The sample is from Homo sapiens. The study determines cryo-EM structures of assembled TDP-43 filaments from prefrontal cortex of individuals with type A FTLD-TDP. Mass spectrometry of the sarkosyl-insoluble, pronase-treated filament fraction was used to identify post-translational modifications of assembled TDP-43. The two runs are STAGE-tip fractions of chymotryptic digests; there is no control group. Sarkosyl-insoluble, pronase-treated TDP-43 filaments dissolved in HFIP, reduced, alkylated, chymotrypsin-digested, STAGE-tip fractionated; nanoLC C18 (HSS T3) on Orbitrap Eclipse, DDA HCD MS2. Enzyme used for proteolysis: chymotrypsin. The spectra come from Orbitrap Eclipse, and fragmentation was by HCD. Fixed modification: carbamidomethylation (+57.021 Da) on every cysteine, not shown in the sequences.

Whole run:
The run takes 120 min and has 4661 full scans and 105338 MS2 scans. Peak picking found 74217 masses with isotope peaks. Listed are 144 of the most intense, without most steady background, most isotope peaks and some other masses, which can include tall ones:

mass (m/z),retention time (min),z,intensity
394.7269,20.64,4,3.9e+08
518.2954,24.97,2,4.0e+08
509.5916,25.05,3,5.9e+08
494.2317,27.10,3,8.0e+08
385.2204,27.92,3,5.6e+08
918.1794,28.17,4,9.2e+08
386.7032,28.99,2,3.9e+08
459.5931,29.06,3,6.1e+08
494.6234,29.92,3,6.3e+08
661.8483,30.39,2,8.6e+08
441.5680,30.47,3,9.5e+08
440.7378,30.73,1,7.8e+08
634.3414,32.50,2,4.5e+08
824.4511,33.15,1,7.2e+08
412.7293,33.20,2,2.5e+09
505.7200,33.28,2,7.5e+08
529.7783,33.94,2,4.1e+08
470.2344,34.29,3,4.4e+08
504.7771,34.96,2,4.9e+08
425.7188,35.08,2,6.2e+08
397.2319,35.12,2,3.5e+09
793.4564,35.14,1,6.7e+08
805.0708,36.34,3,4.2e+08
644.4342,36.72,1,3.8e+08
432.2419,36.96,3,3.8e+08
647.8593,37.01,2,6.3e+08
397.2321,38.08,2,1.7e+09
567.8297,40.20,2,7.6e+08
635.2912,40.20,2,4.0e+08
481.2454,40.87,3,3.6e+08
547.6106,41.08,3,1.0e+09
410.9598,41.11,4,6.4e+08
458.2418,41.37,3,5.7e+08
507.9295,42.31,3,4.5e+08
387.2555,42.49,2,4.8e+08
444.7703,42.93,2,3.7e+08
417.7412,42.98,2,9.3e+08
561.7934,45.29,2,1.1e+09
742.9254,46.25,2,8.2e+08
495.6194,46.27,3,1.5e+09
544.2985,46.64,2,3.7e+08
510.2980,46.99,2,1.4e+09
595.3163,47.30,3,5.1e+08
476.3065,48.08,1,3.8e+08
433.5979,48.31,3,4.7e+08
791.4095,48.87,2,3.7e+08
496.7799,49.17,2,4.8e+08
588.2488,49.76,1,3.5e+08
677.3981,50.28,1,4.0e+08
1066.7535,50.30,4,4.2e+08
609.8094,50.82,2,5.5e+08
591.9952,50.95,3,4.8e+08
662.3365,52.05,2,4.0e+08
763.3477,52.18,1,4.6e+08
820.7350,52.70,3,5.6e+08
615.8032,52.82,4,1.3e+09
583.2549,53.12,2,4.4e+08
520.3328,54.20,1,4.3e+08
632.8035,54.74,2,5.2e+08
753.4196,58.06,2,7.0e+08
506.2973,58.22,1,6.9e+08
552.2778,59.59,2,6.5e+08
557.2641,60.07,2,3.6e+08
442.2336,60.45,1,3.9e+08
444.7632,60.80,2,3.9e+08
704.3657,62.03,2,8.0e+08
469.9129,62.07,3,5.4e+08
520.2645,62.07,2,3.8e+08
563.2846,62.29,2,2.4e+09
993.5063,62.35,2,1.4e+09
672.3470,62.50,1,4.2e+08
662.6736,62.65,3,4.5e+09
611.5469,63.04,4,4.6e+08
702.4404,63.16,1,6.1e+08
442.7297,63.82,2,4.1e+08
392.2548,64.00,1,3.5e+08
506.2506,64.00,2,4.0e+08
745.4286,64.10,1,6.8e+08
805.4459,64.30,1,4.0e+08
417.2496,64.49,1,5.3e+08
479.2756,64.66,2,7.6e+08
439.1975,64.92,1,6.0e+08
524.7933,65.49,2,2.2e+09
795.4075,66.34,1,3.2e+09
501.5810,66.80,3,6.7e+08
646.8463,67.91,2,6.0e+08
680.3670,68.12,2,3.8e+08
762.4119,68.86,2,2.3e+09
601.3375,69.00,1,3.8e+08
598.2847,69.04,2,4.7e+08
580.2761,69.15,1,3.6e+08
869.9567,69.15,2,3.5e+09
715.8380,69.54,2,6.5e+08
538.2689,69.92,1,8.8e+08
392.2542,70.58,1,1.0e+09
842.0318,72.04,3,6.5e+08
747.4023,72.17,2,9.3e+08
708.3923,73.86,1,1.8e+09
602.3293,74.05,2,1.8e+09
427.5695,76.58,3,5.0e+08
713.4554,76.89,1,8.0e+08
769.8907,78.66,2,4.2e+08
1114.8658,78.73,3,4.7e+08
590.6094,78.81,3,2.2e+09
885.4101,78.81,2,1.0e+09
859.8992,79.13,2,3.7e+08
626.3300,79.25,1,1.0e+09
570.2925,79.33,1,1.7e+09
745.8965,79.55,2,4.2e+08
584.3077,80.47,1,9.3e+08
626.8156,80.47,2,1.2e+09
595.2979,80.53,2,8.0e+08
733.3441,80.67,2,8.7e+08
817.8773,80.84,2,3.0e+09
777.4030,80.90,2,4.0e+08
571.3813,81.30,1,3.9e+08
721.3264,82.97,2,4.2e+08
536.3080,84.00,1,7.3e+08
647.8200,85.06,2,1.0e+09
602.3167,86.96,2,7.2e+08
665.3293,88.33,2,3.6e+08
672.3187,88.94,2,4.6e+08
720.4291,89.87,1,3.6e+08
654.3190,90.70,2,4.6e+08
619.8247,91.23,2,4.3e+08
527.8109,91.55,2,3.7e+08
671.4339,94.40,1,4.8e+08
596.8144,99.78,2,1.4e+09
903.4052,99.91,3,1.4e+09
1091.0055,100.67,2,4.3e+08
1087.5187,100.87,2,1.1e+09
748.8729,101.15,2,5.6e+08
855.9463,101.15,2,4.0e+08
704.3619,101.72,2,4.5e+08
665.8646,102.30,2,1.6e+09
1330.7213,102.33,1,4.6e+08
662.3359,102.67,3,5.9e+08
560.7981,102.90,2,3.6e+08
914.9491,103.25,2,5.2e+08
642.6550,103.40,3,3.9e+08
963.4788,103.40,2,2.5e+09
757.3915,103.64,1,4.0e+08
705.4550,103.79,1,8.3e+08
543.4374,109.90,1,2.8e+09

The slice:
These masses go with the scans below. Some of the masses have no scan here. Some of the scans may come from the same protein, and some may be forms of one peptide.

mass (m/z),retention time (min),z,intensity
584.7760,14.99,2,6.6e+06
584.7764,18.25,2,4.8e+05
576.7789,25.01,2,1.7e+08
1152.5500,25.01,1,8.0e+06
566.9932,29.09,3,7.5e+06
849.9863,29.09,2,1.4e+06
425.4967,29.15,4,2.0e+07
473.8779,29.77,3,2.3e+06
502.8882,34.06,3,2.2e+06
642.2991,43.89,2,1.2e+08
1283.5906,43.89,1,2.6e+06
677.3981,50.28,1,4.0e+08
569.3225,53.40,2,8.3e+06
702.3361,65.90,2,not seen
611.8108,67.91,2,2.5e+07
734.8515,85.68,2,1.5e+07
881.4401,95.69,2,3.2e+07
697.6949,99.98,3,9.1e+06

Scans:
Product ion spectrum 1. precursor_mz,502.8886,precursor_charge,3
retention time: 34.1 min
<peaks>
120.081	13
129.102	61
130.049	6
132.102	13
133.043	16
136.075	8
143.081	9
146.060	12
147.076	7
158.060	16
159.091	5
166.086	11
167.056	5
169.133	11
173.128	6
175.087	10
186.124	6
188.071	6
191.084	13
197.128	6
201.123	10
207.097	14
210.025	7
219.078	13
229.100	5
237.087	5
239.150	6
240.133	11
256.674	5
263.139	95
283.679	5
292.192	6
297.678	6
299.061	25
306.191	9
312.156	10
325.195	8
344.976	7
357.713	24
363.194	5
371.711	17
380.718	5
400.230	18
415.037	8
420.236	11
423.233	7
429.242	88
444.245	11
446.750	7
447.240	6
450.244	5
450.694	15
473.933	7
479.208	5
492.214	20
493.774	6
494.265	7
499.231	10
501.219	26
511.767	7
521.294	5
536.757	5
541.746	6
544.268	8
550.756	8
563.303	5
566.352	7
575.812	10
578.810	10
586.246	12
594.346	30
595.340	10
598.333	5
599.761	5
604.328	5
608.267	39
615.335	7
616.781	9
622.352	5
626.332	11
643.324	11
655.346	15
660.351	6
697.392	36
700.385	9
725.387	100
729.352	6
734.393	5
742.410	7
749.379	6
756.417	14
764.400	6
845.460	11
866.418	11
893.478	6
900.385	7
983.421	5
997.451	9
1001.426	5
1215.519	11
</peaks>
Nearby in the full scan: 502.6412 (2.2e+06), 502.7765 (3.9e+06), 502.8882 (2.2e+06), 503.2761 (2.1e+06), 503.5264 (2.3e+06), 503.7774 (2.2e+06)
Ions assigned:
m/z 132.102: y1
m/z 133.043: imm C(cam)
m/z 191.084: a2
m/z 219.078: b2
m/z 450.694: b7^2
m/z 492.214: b8-18^2
m/z 501.219: b8^2
m/z 541.746: b9-18^2
m/z 550.756: b9^2
m/z 599.761: b10-17^2
m/z 608.267: b10^2
m/z 900.385: b7
m/z 983.421: b8-18
m/z 1001.426: b8
m/z 1215.519: b10
Sequence: SMMHRQETVDCL - highly likely, 90%
From: Calcium/calmodulin-dependent protein kinase type II subunit delta (CAMK2D, Q13557)

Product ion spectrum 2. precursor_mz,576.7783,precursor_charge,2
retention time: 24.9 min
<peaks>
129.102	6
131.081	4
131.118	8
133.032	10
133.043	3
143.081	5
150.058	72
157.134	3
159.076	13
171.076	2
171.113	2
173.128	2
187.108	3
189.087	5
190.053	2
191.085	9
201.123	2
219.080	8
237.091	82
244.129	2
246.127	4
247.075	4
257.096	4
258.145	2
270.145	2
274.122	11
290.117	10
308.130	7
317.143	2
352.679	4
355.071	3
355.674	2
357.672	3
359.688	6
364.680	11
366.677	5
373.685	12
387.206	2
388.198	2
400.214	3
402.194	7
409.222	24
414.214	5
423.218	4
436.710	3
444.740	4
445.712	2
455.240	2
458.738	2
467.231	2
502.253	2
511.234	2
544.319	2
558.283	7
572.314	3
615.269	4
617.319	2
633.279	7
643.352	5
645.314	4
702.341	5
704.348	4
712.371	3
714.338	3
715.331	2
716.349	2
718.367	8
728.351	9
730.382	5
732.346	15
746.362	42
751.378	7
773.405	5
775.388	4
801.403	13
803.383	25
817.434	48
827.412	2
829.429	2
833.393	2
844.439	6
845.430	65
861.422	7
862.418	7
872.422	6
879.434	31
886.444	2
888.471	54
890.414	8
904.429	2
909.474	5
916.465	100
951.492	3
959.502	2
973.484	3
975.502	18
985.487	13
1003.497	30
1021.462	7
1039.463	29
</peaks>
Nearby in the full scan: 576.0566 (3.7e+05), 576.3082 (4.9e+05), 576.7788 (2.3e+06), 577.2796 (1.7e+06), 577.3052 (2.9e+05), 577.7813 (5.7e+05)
Ions assigned:
m/z 131.081: internal-AS-28
m/z 133.043: imm C(cam)
m/z 150.058: y1
m/z 159.076: internal-AS
m/z 171.076: internal-ST-18
m/z 171.113: internal-VA
m/z 173.128: internal-TV-28
m/z 189.087: internal-ST
m/z 201.123: internal-TV
m/z 219.080: y2-18
m/z 237.091: y2
m/z 246.127: a2
m/z 258.145: internal-VAS
m/z 274.122: b2
m/z 290.117: y3-18
m/z 308.130: y3
m/z 364.680: b6-18^2
m/z 373.685: b6^2
m/z 414.214: b7-18^2
m/z 423.218: b7^2
m/z 458.738: b8^2
m/z 502.253: b9^2
m/z 511.234: y9-18^2
m/z 558.283: b4
m/z 617.319: a5
m/z 645.314: b5
m/z 718.367: a6
m/z 728.351: b6-18
m/z 746.362: b6
m/z 751.378: y7
m/z 817.434: a7
m/z 827.412: b7-18
m/z 845.430: b7
m/z 861.422: y8-18
m/z 862.418: y8-18 13C
m/z 879.434: y8
m/z 888.471: a8
m/z 916.465: b8
m/z 975.502: a9
m/z 985.487: b9-18
m/z 1003.497: b9
m/z 1021.462: y9-18
m/z 1039.463: y9
Sequence: ICQRSTVASM - almost certain, 99%
From: Calcium/calmodulin-dependent protein kinase type II subunit delta (CAMK2D, Q13557)

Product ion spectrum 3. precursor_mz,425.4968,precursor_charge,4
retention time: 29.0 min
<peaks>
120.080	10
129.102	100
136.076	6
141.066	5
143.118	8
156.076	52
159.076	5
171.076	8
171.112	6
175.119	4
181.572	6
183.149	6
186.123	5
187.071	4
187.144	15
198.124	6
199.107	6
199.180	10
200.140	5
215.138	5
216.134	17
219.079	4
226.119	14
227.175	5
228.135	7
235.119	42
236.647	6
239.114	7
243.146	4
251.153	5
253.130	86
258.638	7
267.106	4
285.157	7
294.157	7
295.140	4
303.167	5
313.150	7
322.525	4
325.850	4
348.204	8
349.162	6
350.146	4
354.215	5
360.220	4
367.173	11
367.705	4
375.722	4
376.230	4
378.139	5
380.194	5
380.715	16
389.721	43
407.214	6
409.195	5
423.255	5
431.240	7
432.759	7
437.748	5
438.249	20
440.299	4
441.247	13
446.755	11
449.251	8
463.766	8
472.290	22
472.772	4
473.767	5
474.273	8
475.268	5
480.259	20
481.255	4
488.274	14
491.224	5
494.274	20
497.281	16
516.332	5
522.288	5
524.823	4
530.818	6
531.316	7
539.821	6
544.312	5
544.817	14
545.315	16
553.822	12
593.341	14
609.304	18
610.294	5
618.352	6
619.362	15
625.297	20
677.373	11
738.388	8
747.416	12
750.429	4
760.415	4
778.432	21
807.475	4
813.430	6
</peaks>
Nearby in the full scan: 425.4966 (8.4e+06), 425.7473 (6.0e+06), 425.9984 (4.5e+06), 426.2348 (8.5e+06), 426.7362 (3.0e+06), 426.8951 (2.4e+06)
Ions assigned:
m/z 156.076: y1
m/z 198.124: b2-18
m/z 199.107: b2-17
m/z 216.134: b2
m/z 235.119: y2-18
m/z 253.130: y2
m/z 285.157: b3-18
m/z 303.167: b3
m/z 348.204: internal-PIH
m/z 349.162: y3-18
m/z 350.146: y3-17
m/z 367.173: y3
m/z 437.748: b8-18^2
m/z 446.755: b8^2
m/z 449.251: internal-PIHT
m/z 463.766: y8-18^2
m/z 472.772: y8^2
m/z 480.259: y4
m/z 488.274: b9-18^2
m/z 497.281: b9^2
m/z 544.817: b10-18^2
m/z 545.315: b10-18^2 13C
m/z 553.822: b10^2
m/z 593.341: y5
m/z 807.475: y7
Sequence: SKSNKPIHTIILNPH - almost certain, 99%
From: Calcium/calmodulin-dependent protein kinase type II subunit delta (CAMK2D, Q13557)

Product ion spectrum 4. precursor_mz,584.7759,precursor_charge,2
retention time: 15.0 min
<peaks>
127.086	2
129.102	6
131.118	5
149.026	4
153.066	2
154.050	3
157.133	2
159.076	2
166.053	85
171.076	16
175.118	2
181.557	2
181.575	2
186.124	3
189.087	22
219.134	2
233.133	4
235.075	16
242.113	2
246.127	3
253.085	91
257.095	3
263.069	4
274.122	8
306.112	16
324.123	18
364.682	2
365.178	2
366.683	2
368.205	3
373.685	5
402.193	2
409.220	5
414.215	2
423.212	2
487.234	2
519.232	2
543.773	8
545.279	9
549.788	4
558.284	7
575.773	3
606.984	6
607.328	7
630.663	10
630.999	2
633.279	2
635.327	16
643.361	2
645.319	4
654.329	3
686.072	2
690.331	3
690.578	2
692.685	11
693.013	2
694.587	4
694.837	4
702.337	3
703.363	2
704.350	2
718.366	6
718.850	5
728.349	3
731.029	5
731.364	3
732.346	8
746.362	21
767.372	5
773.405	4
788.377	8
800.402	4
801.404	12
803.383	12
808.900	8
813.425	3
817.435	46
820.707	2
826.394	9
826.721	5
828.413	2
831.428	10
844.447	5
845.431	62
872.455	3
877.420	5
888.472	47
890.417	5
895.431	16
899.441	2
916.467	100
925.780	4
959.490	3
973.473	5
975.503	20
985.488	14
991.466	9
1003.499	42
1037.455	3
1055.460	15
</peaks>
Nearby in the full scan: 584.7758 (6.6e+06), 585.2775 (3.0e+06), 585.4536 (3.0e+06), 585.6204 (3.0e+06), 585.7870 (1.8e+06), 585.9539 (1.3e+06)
Relative to scan 2, the neutral mass is about 16.00 Da heavier. Shared peaks include that scan's b2, b4, b5, b6, b6^2, b7, b8 and b9. Moved by the same mass: that scan's y1 to 166.053, y2 to 253.085, y3 to 324.123, y7 to 767.372, y8 to 895.431.
Ions assigned:
m/z 159.076: internal-AS
m/z 166.053: y1
m/z 189.087: y2-64
m/z 235.075: y2-18
m/z 246.127: a2
m/z 253.085: y2
m/z 274.122: b2
m/z 306.112: y3-18
m/z 324.123: y3
m/z 364.682: b6-18^2
m/z 373.685: b6^2
m/z 414.215: b7-18^2
m/z 519.232: y9-18^2
m/z 558.284: b4
m/z 575.773: precursor-18^2
m/z 645.319: b5
m/z 718.366: a6
m/z 728.349: b6-18
m/z 746.362: b6
m/z 767.372: y7
m/z 817.435: a7
m/z 831.428: y8-64
m/z 845.431: b7
m/z 877.420: y8-18
m/z 888.472: a8
m/z 895.431: y8
m/z 899.441: b8-17
m/z 916.467: b8
m/z 975.503: a9
m/z 985.488: b9-18
m/z 991.466: y9-64
m/z 1003.499: b9
m/z 1037.455: y9-18
m/z 1055.460: y9
Sequence: ICQRSTVASM(+15.99) - almost certain, 99%
From: Calcium/calmodulin-dependent protein kinase type II subunit delta (CAMK2D, Q13557)

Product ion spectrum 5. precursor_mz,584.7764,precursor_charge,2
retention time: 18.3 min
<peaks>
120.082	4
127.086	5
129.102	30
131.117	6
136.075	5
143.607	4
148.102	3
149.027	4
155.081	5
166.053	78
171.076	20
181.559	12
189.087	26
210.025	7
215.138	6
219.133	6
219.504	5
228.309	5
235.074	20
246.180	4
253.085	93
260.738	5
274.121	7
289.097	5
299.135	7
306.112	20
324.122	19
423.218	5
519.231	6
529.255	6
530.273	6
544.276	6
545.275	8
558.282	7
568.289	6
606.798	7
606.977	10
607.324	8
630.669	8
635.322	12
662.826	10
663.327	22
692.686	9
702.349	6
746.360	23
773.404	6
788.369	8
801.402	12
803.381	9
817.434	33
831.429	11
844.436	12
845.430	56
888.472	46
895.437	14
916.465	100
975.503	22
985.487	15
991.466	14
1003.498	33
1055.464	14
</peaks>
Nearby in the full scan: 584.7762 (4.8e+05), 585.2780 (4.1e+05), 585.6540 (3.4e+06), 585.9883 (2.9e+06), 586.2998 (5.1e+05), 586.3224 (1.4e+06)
The same precursor as scan 4, but 3 min later. Recurring here: that scan's b7, b8, b9, y1, y2, y3, y8 and y9.
Ions assigned:
m/z 166.053: y1
m/z 189.087: y2-64
m/z 235.074: y2-18
m/z 253.085: y2
m/z 274.121: b2
m/z 289.097: internal-CQ
m/z 306.112: y3-18
m/z 324.122: y3
m/z 423.218: b7^2
m/z 519.231: y9-18^2
m/z 558.282: b4
m/z 746.360: b6
m/z 817.434: a7
m/z 831.429: y8-64
m/z 845.430: b7
m/z 888.472: a8
m/z 895.437: y8
m/z 916.465: b8
m/z 975.503: a9
m/z 985.487: b9-18
m/z 991.466: y9-64
m/z 1003.498: b9
m/z 1055.464: y9
Sequence: ICQRSTVASM(+15.99) - almost certain, 99%
From: Calcium/calmodulin-dependent protein kinase type II subunit delta (CAMK2D, Q13557)

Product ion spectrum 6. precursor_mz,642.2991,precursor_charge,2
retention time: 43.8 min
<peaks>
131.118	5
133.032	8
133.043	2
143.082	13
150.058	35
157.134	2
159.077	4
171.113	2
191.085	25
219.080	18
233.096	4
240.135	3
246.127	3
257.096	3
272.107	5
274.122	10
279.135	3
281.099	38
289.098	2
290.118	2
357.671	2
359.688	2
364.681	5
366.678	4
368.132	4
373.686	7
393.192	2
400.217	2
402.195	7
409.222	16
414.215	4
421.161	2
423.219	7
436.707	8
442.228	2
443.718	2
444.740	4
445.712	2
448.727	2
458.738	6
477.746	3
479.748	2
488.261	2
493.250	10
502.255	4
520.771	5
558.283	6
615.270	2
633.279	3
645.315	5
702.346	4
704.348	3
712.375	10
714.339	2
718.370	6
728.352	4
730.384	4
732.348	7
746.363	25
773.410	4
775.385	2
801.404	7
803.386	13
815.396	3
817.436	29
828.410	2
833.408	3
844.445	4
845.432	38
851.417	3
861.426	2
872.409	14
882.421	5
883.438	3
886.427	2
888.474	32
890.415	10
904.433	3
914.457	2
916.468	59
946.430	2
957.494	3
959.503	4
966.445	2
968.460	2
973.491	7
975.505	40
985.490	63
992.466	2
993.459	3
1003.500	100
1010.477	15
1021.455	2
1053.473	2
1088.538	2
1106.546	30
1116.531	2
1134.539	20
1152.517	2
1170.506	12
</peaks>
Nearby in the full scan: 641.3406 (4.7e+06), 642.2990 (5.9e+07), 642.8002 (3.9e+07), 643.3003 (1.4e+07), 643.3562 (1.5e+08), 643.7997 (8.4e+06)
Against scan 2, this peptide measures about 131.04 Da heavier. The peaks in common include that scan's b6^2, b7, b7^2, b8, b8^2, b9, b9^2 and y1. Moved by the same mass: that scan's y2 to 368.132 (y3 here), y7 to 882.421 (y8 here), y8 to 1010.477 (y9 here), y9 to 1170.506 (y10 here).
Ions assigned:
m/z 133.043: imm C(cam)
m/z 150.058: y1
m/z 159.077: internal-AS
m/z 171.113: internal-VA
m/z 191.085: internal-SM-28
m/z 219.080: internal-SM
m/z 246.127: a2
m/z 272.107: internal-ASM-18
m/z 274.122: b2
m/z 281.099: y2
m/z 289.098: internal-CQ
m/z 290.118: internal-ASM
m/z 364.681: b6-18^2
m/z 368.132: y3
m/z 373.686: b6^2
m/z 414.215: b7-18^2
m/z 421.161: y4-18
m/z 423.219: b7^2
m/z 458.738: b8^2
m/z 493.250: b9-18^2
m/z 502.255: b9^2
m/z 558.283: b4
m/z 645.315: b5
m/z 718.370: a6
m/z 728.352: b6-18
m/z 746.363: b6
m/z 817.436: a7
m/z 828.410: b7-17
m/z 845.432: b7
m/z 882.421: y8
m/z 888.474: a8
m/z 916.468: b8
m/z 975.505: a9
m/z 985.490: b9-18
m/z 992.466: y9-18
m/z 993.459: y9-17
m/z 1003.500: b9
m/z 1010.477: y9
m/z 1106.546: a10
m/z 1116.531: b10-18
m/z 1134.539: b10
m/z 1170.506: y10
Sequence: ICQRSTVASMM - almost certain, 99%
From: Calcium/calmodulin-dependent protein kinase type II subunit delta (CAMK2D, Q13557)

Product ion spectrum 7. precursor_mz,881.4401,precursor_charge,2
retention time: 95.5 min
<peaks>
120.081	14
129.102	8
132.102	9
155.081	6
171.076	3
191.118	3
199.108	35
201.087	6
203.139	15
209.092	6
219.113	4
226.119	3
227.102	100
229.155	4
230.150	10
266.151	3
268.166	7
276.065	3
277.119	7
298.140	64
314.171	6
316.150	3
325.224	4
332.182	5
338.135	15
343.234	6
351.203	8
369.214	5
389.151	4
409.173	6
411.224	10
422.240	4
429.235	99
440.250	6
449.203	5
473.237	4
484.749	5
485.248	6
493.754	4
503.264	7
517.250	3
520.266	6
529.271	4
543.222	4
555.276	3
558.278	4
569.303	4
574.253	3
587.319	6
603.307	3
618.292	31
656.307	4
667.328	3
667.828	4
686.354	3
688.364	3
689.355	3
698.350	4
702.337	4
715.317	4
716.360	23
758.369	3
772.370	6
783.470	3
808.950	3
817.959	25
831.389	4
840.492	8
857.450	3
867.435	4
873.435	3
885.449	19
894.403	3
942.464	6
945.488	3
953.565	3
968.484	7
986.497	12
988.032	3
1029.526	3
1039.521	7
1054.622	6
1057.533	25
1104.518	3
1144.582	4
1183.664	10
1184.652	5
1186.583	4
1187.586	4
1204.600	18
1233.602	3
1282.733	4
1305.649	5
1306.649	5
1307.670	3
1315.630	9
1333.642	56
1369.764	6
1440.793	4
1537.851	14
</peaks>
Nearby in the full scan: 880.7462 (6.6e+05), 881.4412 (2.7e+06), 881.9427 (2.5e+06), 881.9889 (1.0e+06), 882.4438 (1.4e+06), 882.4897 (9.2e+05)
Ions assigned:
m/z 120.081: imm F
m/z 132.102: y1
m/z 155.081: internal-PG
m/z 191.118: internal-AF-28
m/z 199.108: internal-EP-28
m/z 201.087: internal-EA
m/z 203.139: y2
m/z 209.092: internal-EP-18
m/z 219.113: internal-AF
m/z 227.102: internal-EP
m/z 230.150: b2
m/z 268.166: internal-PGL
m/z 276.065: internal-CD
m/z 277.119: internal-FE
m/z 298.140: internal-PEA
m/z 314.171: y3-18
m/z 325.224: b3-18
m/z 332.182: y3
m/z 343.234: b3
m/z 369.214: internal-PGLT
m/z 389.151: internal-ICD
m/z 411.224: y4-18
m/z 429.235: y4
m/z 440.250: internal-PGLTA
m/z 449.203: internal-TAFE
m/z 484.749: b9-18^2
m/z 485.248: b9-18^2 13C
m/z 493.754: b9^2
m/z 503.264: b4
m/z 520.266: b10-18^2
m/z 529.271: b10^2
m/z 558.278: y5
m/z 587.319: internal-PGLTAF
m/z 618.292: b5
m/z 667.328: b12^2
m/z 667.828: b12^2 13C
m/z 758.369: y7-18
m/z 772.370: b7
m/z 857.450: a8
m/z 867.435: b8-18
m/z 885.449: b8
m/z 968.484: b9-18
m/z 986.497: b9
m/z 1029.526: y10-18
m/z 1039.521: b10-18
m/z 1057.533: b10
m/z 1144.582: y11
m/z 1186.583: b11-18
m/z 1187.586: b11-17
m/z 1204.600: b11
m/z 1305.649: a12
m/z 1306.649: a12 13C
m/z 1315.630: b12-18
m/z 1333.642: b12
Sequence: TKICDPGLTAFEPEAL - almost certain, 99%
From: Calcium/calmodulin-dependent protein kinase type II subunit delta (CAMK2D, Q13557)

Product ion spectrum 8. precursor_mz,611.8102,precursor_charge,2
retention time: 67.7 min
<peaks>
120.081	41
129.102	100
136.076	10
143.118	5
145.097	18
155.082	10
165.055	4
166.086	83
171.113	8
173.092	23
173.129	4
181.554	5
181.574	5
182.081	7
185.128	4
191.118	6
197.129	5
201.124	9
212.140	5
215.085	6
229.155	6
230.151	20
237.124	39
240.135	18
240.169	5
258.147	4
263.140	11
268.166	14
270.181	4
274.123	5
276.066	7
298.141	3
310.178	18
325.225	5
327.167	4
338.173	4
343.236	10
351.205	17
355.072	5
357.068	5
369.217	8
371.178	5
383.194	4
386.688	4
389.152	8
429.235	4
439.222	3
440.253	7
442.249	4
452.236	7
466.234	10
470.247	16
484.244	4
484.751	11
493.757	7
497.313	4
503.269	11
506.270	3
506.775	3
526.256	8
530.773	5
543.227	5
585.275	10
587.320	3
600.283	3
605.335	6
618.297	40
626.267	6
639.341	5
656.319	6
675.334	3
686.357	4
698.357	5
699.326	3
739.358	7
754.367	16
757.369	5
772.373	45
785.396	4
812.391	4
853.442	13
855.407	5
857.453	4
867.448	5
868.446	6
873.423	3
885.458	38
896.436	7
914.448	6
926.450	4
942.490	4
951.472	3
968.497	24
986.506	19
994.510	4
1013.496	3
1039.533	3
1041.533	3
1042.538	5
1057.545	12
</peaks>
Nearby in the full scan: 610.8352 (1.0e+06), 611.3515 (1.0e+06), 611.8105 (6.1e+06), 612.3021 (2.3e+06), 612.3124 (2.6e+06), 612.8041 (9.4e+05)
Compared with scan 7, this peptide measures about 539.26 Da lighter. Shared peaks include scan 7's b3, b4, b5, b7, b8, b9, b9^2 and b10. Shifted by that mass: that scan's y11 to 605.335 (y6 here).
Ions assigned:
m/z 120.081: imm F
m/z 143.118: internal-GL-28
m/z 145.097: internal-TA-28
m/z 155.082: internal-PG
m/z 166.086: y1
m/z 171.113: internal-GL
m/z 173.092: internal-TA
m/z 212.140: b2-18
m/z 230.151: b2
m/z 237.124: y2
m/z 268.166: internal-PGL
m/z 274.123: internal-IC
m/z 276.066: internal-CD
m/z 325.225: b3-18
m/z 338.173: y3
m/z 343.236: b3
m/z 369.217: internal-PGLT
m/z 383.194: internal-DPGL
m/z 386.688: b7^2
m/z 389.152: internal-ICD
m/z 440.253: internal-PGLTA
m/z 484.751: b9-18^2
m/z 493.757: b9^2
m/z 503.269: b4
m/z 587.320: y6-18
m/z 600.283: b5-18
m/z 605.335: y6
m/z 618.297: b5
m/z 754.367: b7-18
m/z 772.373: b7
m/z 867.448: b8-18
m/z 885.458: b8
m/z 968.497: b9-18
m/z 986.506: b9
m/z 1039.533: b10-18
m/z 1057.545: b10
Sequence: TKICDPGLTAF - almost certain, 99%
From: Calcium/calmodulin-dependent protein kinase type II subunit delta (CAMK2D, Q13557)

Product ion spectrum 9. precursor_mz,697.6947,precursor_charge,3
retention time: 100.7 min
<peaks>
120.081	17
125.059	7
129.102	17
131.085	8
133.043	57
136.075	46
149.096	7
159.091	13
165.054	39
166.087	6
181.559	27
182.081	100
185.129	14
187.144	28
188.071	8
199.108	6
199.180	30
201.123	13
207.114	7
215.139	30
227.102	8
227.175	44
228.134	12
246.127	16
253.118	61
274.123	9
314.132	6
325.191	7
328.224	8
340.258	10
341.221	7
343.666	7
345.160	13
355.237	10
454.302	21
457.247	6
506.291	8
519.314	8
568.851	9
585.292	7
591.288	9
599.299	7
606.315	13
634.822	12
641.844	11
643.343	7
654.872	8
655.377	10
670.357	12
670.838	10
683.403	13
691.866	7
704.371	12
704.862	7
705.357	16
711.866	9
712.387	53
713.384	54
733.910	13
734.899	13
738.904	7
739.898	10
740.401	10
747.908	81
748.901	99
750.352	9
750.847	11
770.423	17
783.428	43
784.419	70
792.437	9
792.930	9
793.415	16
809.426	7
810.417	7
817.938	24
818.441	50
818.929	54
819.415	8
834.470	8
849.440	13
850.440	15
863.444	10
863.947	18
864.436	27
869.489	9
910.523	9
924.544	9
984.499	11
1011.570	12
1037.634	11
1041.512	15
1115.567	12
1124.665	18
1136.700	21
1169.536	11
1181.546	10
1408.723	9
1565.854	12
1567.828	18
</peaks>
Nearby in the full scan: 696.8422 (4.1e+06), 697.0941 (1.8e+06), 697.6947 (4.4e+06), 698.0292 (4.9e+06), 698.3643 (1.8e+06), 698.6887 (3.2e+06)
Ions assigned:
m/z 133.043: imm C(cam)
m/z 136.075: imm Y
m/z 182.081: y1
m/z 199.180: a2
m/z 227.175: b2
m/z 253.118: y2
m/z 340.258: b3
m/z 341.221: internal-ILN
m/z 345.160: internal-ACI
m/z 454.302: b4
m/z 519.314: b9^2
m/z 568.851: b10^2
m/z 654.872: b12^2
m/z 655.377: b12^2 13C
m/z 683.403: internal-PHVHLV
m/z 712.387: b13^2
m/z 738.904: b14-18^2
m/z 747.908: b14^2
m/z 783.428: b15^2
m/z 863.444: b16^2
m/z 863.947: b16^2 13C
m/z 924.544: b8
m/z 1037.634: b9
m/z 1136.700: b10
m/z 1565.854: b15
Sequence: IILNPHVHLVGDDAACIAY - almost certain, 99%
From: Calcium/calmodulin-dependent protein kinase type II subunit delta (CAMK2D, Q13557)

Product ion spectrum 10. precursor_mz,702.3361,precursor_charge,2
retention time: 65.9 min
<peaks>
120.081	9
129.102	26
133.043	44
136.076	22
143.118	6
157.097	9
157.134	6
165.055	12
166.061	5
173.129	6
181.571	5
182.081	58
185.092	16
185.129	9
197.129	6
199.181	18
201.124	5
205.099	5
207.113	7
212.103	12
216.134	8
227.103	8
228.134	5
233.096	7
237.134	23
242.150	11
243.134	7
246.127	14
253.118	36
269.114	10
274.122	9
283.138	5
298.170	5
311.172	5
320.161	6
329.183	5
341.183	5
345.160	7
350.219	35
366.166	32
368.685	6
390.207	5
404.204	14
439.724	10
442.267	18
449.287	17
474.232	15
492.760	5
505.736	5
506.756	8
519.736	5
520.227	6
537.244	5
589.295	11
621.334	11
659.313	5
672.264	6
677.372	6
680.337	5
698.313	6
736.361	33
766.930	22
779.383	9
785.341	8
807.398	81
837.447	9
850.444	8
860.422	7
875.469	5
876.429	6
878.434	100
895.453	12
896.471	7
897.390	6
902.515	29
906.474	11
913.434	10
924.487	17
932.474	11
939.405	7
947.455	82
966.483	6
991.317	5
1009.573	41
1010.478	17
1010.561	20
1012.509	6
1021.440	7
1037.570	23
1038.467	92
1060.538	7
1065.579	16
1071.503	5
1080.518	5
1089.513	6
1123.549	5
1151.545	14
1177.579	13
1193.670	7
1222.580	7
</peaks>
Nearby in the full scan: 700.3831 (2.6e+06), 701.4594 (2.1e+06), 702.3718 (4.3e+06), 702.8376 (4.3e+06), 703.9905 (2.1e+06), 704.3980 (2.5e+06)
Against scan 9, this peptide measures about 687.40 Da lighter. Shared peaks include that scan's y1 and y2. Moved by the same mass, divided by the ion's charge: that scan's b8 to 237.134 (b2 here), b9 to 350.219 (b3 here), b10 to 449.287 (b4 here), b12^2 to 311.172 (b6^2 here), b13^2 to 368.685 (b7^2 here).
Ions assigned:
m/z 133.043: imm C(cam)
m/z 136.076: imm Y
m/z 182.081: y1
m/z 237.134: b2
m/z 253.118: y2
m/z 311.172: b6^2
m/z 345.160: internal-ACI
m/z 350.219: b3
m/z 368.685: b7^2
m/z 404.204: b8^2
m/z 439.724: b9^2
m/z 449.287: b4
m/z 519.736: b10^2
m/z 621.334: b6
m/z 736.361: b7
m/z 807.398: b8
m/z 850.444: a9
m/z 860.422: b9-18
m/z 878.434: b9
m/z 1010.478: a10
m/z 1038.467: b10
m/z 1123.549: a11
m/z 1151.545: b11
m/z 1222.580: b12
Sequence: VHLVGDDAACIAY - almost certain, 99%
From: Calcium/calmodulin-dependent protein kinase type II subunit delta (CAMK2D, Q13557)

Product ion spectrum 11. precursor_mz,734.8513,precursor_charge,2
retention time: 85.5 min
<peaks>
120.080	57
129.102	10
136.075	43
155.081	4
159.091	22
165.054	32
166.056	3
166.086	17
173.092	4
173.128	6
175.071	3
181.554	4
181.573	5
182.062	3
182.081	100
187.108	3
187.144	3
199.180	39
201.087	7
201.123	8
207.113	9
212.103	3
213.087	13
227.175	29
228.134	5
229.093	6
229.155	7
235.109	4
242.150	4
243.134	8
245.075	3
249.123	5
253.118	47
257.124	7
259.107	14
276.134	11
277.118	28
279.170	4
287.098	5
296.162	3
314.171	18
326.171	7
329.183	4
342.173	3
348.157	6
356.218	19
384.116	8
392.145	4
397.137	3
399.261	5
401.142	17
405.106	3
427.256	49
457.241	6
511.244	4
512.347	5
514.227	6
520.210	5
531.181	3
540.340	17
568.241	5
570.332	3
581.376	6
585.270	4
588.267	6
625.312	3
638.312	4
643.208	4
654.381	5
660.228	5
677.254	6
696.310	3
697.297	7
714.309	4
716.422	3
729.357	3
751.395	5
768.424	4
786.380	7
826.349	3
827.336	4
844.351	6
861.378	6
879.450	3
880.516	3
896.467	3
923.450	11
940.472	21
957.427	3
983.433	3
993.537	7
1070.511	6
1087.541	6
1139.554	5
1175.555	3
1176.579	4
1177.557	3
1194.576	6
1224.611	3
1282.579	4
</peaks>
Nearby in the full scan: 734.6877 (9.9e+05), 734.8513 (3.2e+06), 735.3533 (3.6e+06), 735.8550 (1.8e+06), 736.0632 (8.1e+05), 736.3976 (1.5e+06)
Ions assigned:
m/z 120.080: imm F
m/z 136.075: imm Y
m/z 173.092: internal-EA-28
m/z 182.081: y1
m/z 199.180: a2
m/z 201.087: internal-EA
m/z 227.175: b2
m/z 228.134: internal-IN
m/z 229.093: internal-NN
m/z 235.109: y2-18
m/z 243.134: internal-IE
m/z 249.123: internal-FE-28
m/z 253.118: y2
m/z 259.107: internal-FE-18
m/z 277.118: internal-FE
m/z 287.098: internal-NGD
m/z 296.162: internal-IEA-18
m/z 314.171: internal-IEA
m/z 348.157: internal-FEA
m/z 356.218: b3
m/z 392.145: internal-DFE
m/z 399.261: a4
m/z 401.142: internal-NNGD
m/z 427.256: b4
m/z 512.347: a5
m/z 540.340: b5
m/z 654.381: b6
m/z 751.395: b7-17
m/z 768.424: b7
m/z 923.450: b9-17
m/z 940.472: b9
m/z 1070.511: b10-17
m/z 1087.541: b10
Sequence: LIEAINNGDFEAY - almost certain, 99%
From: Calcium/calmodulin-dependent protein kinase type II subunit delta (CAMK2D, Q13557) (or a close relative)

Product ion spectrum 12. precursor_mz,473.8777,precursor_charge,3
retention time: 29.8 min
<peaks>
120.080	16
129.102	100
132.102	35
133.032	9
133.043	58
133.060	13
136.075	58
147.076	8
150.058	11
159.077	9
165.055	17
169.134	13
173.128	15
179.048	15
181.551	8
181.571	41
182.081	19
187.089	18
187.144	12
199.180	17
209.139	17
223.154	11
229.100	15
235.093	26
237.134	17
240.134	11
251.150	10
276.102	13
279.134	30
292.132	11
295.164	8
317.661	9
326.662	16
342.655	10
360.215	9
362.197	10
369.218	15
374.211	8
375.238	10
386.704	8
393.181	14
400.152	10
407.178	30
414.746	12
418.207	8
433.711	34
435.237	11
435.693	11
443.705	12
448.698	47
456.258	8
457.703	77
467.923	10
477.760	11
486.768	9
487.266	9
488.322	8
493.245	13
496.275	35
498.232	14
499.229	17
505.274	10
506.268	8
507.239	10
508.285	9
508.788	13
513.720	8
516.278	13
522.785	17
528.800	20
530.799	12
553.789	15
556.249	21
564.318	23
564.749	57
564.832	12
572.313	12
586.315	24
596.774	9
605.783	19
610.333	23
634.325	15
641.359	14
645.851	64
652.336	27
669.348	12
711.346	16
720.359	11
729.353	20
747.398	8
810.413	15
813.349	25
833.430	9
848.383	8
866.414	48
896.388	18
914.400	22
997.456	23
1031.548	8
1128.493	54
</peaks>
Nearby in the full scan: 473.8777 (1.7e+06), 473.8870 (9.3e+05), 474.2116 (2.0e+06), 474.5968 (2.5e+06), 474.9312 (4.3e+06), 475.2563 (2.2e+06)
Compared with scan 1, the neutral mass is about 87.03 Da lighter. The peaks in common include that scan's y1. Moved by the same mass, divided by the ion's charge: that scan's b7 to 813.349 (b6 here), b7^2 to 407.178 (b6^2 here), b8 to 914.400 (b7 here), b8^2 to 457.703 (b7^2 here), b9^2 to 507.239 (b8^2 here).
Ions assigned:
m/z 132.102: y1
m/z 133.043: imm C(cam)
m/z 235.093: a2
m/z 292.132: y2
m/z 342.655: b5^2
m/z 400.152: b3
m/z 407.178: b6^2
m/z 448.698: b7-18^2
m/z 457.703: b7^2
m/z 498.232: b8-18^2
m/z 507.239: b8^2
m/z 556.249: b4
m/z 564.749: b9^2
m/z 813.349: b6
m/z 896.388: b7-18
m/z 914.400: b7
m/z 1128.493: b9
Sequence: MMHRQETVDCL - almost certain, 99%
From: Calcium/calmodulin-dependent protein kinase type II subunit delta (CAMK2D, Q13557)

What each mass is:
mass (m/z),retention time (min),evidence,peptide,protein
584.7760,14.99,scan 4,ICQRSTVASM(+15.99),CAMK2D
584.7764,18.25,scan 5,ICQRSTVASM(+15.99),CAMK2D
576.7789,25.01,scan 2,ICQRSTVASM,CAMK2D
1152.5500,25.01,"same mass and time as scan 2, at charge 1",ICQRSTVASM,CAMK2D
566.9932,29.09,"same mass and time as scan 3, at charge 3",SKSNKPIHTIILNPH,CAMK2D
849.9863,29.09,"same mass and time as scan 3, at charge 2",SKSNKPIHTIILNPH,CAMK2D
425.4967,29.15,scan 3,SKSNKPIHTIILNPH,CAMK2D
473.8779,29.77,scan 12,MMHRQETVDCL,CAMK2D
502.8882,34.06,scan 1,SMMHRQETVDCL,CAMK2D
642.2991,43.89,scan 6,ICQRSTVASMM,CAMK2D
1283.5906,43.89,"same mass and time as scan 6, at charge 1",ICQRSTVASMM,CAMK2D
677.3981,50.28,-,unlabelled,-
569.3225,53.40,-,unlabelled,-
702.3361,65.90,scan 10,VHLVGDDAACIAY,CAMK2D
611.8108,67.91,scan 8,TKICDPGLTAF,CAMK2D
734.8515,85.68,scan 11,LIEAINNGDFEAY,CAMK2D (or a close relative)
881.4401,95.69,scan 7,TKICDPGLTAFEPEAL,CAMK2D
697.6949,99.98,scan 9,IILNPHVHLVGDDAACIAY,CAMK2D

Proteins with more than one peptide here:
- Scans 1, 2, 3, 4, 5, 6, 7, 8, 9, 10, 11 and 12: 10 peptides of Calcium/calmodulin-dependent protein kinase type II subunit delta (CAMK2D, Q13557). These scans cover residues 272-291, 357-385 and 404-431 of its 499 residues. 1 of the peptides could also come from a close relative.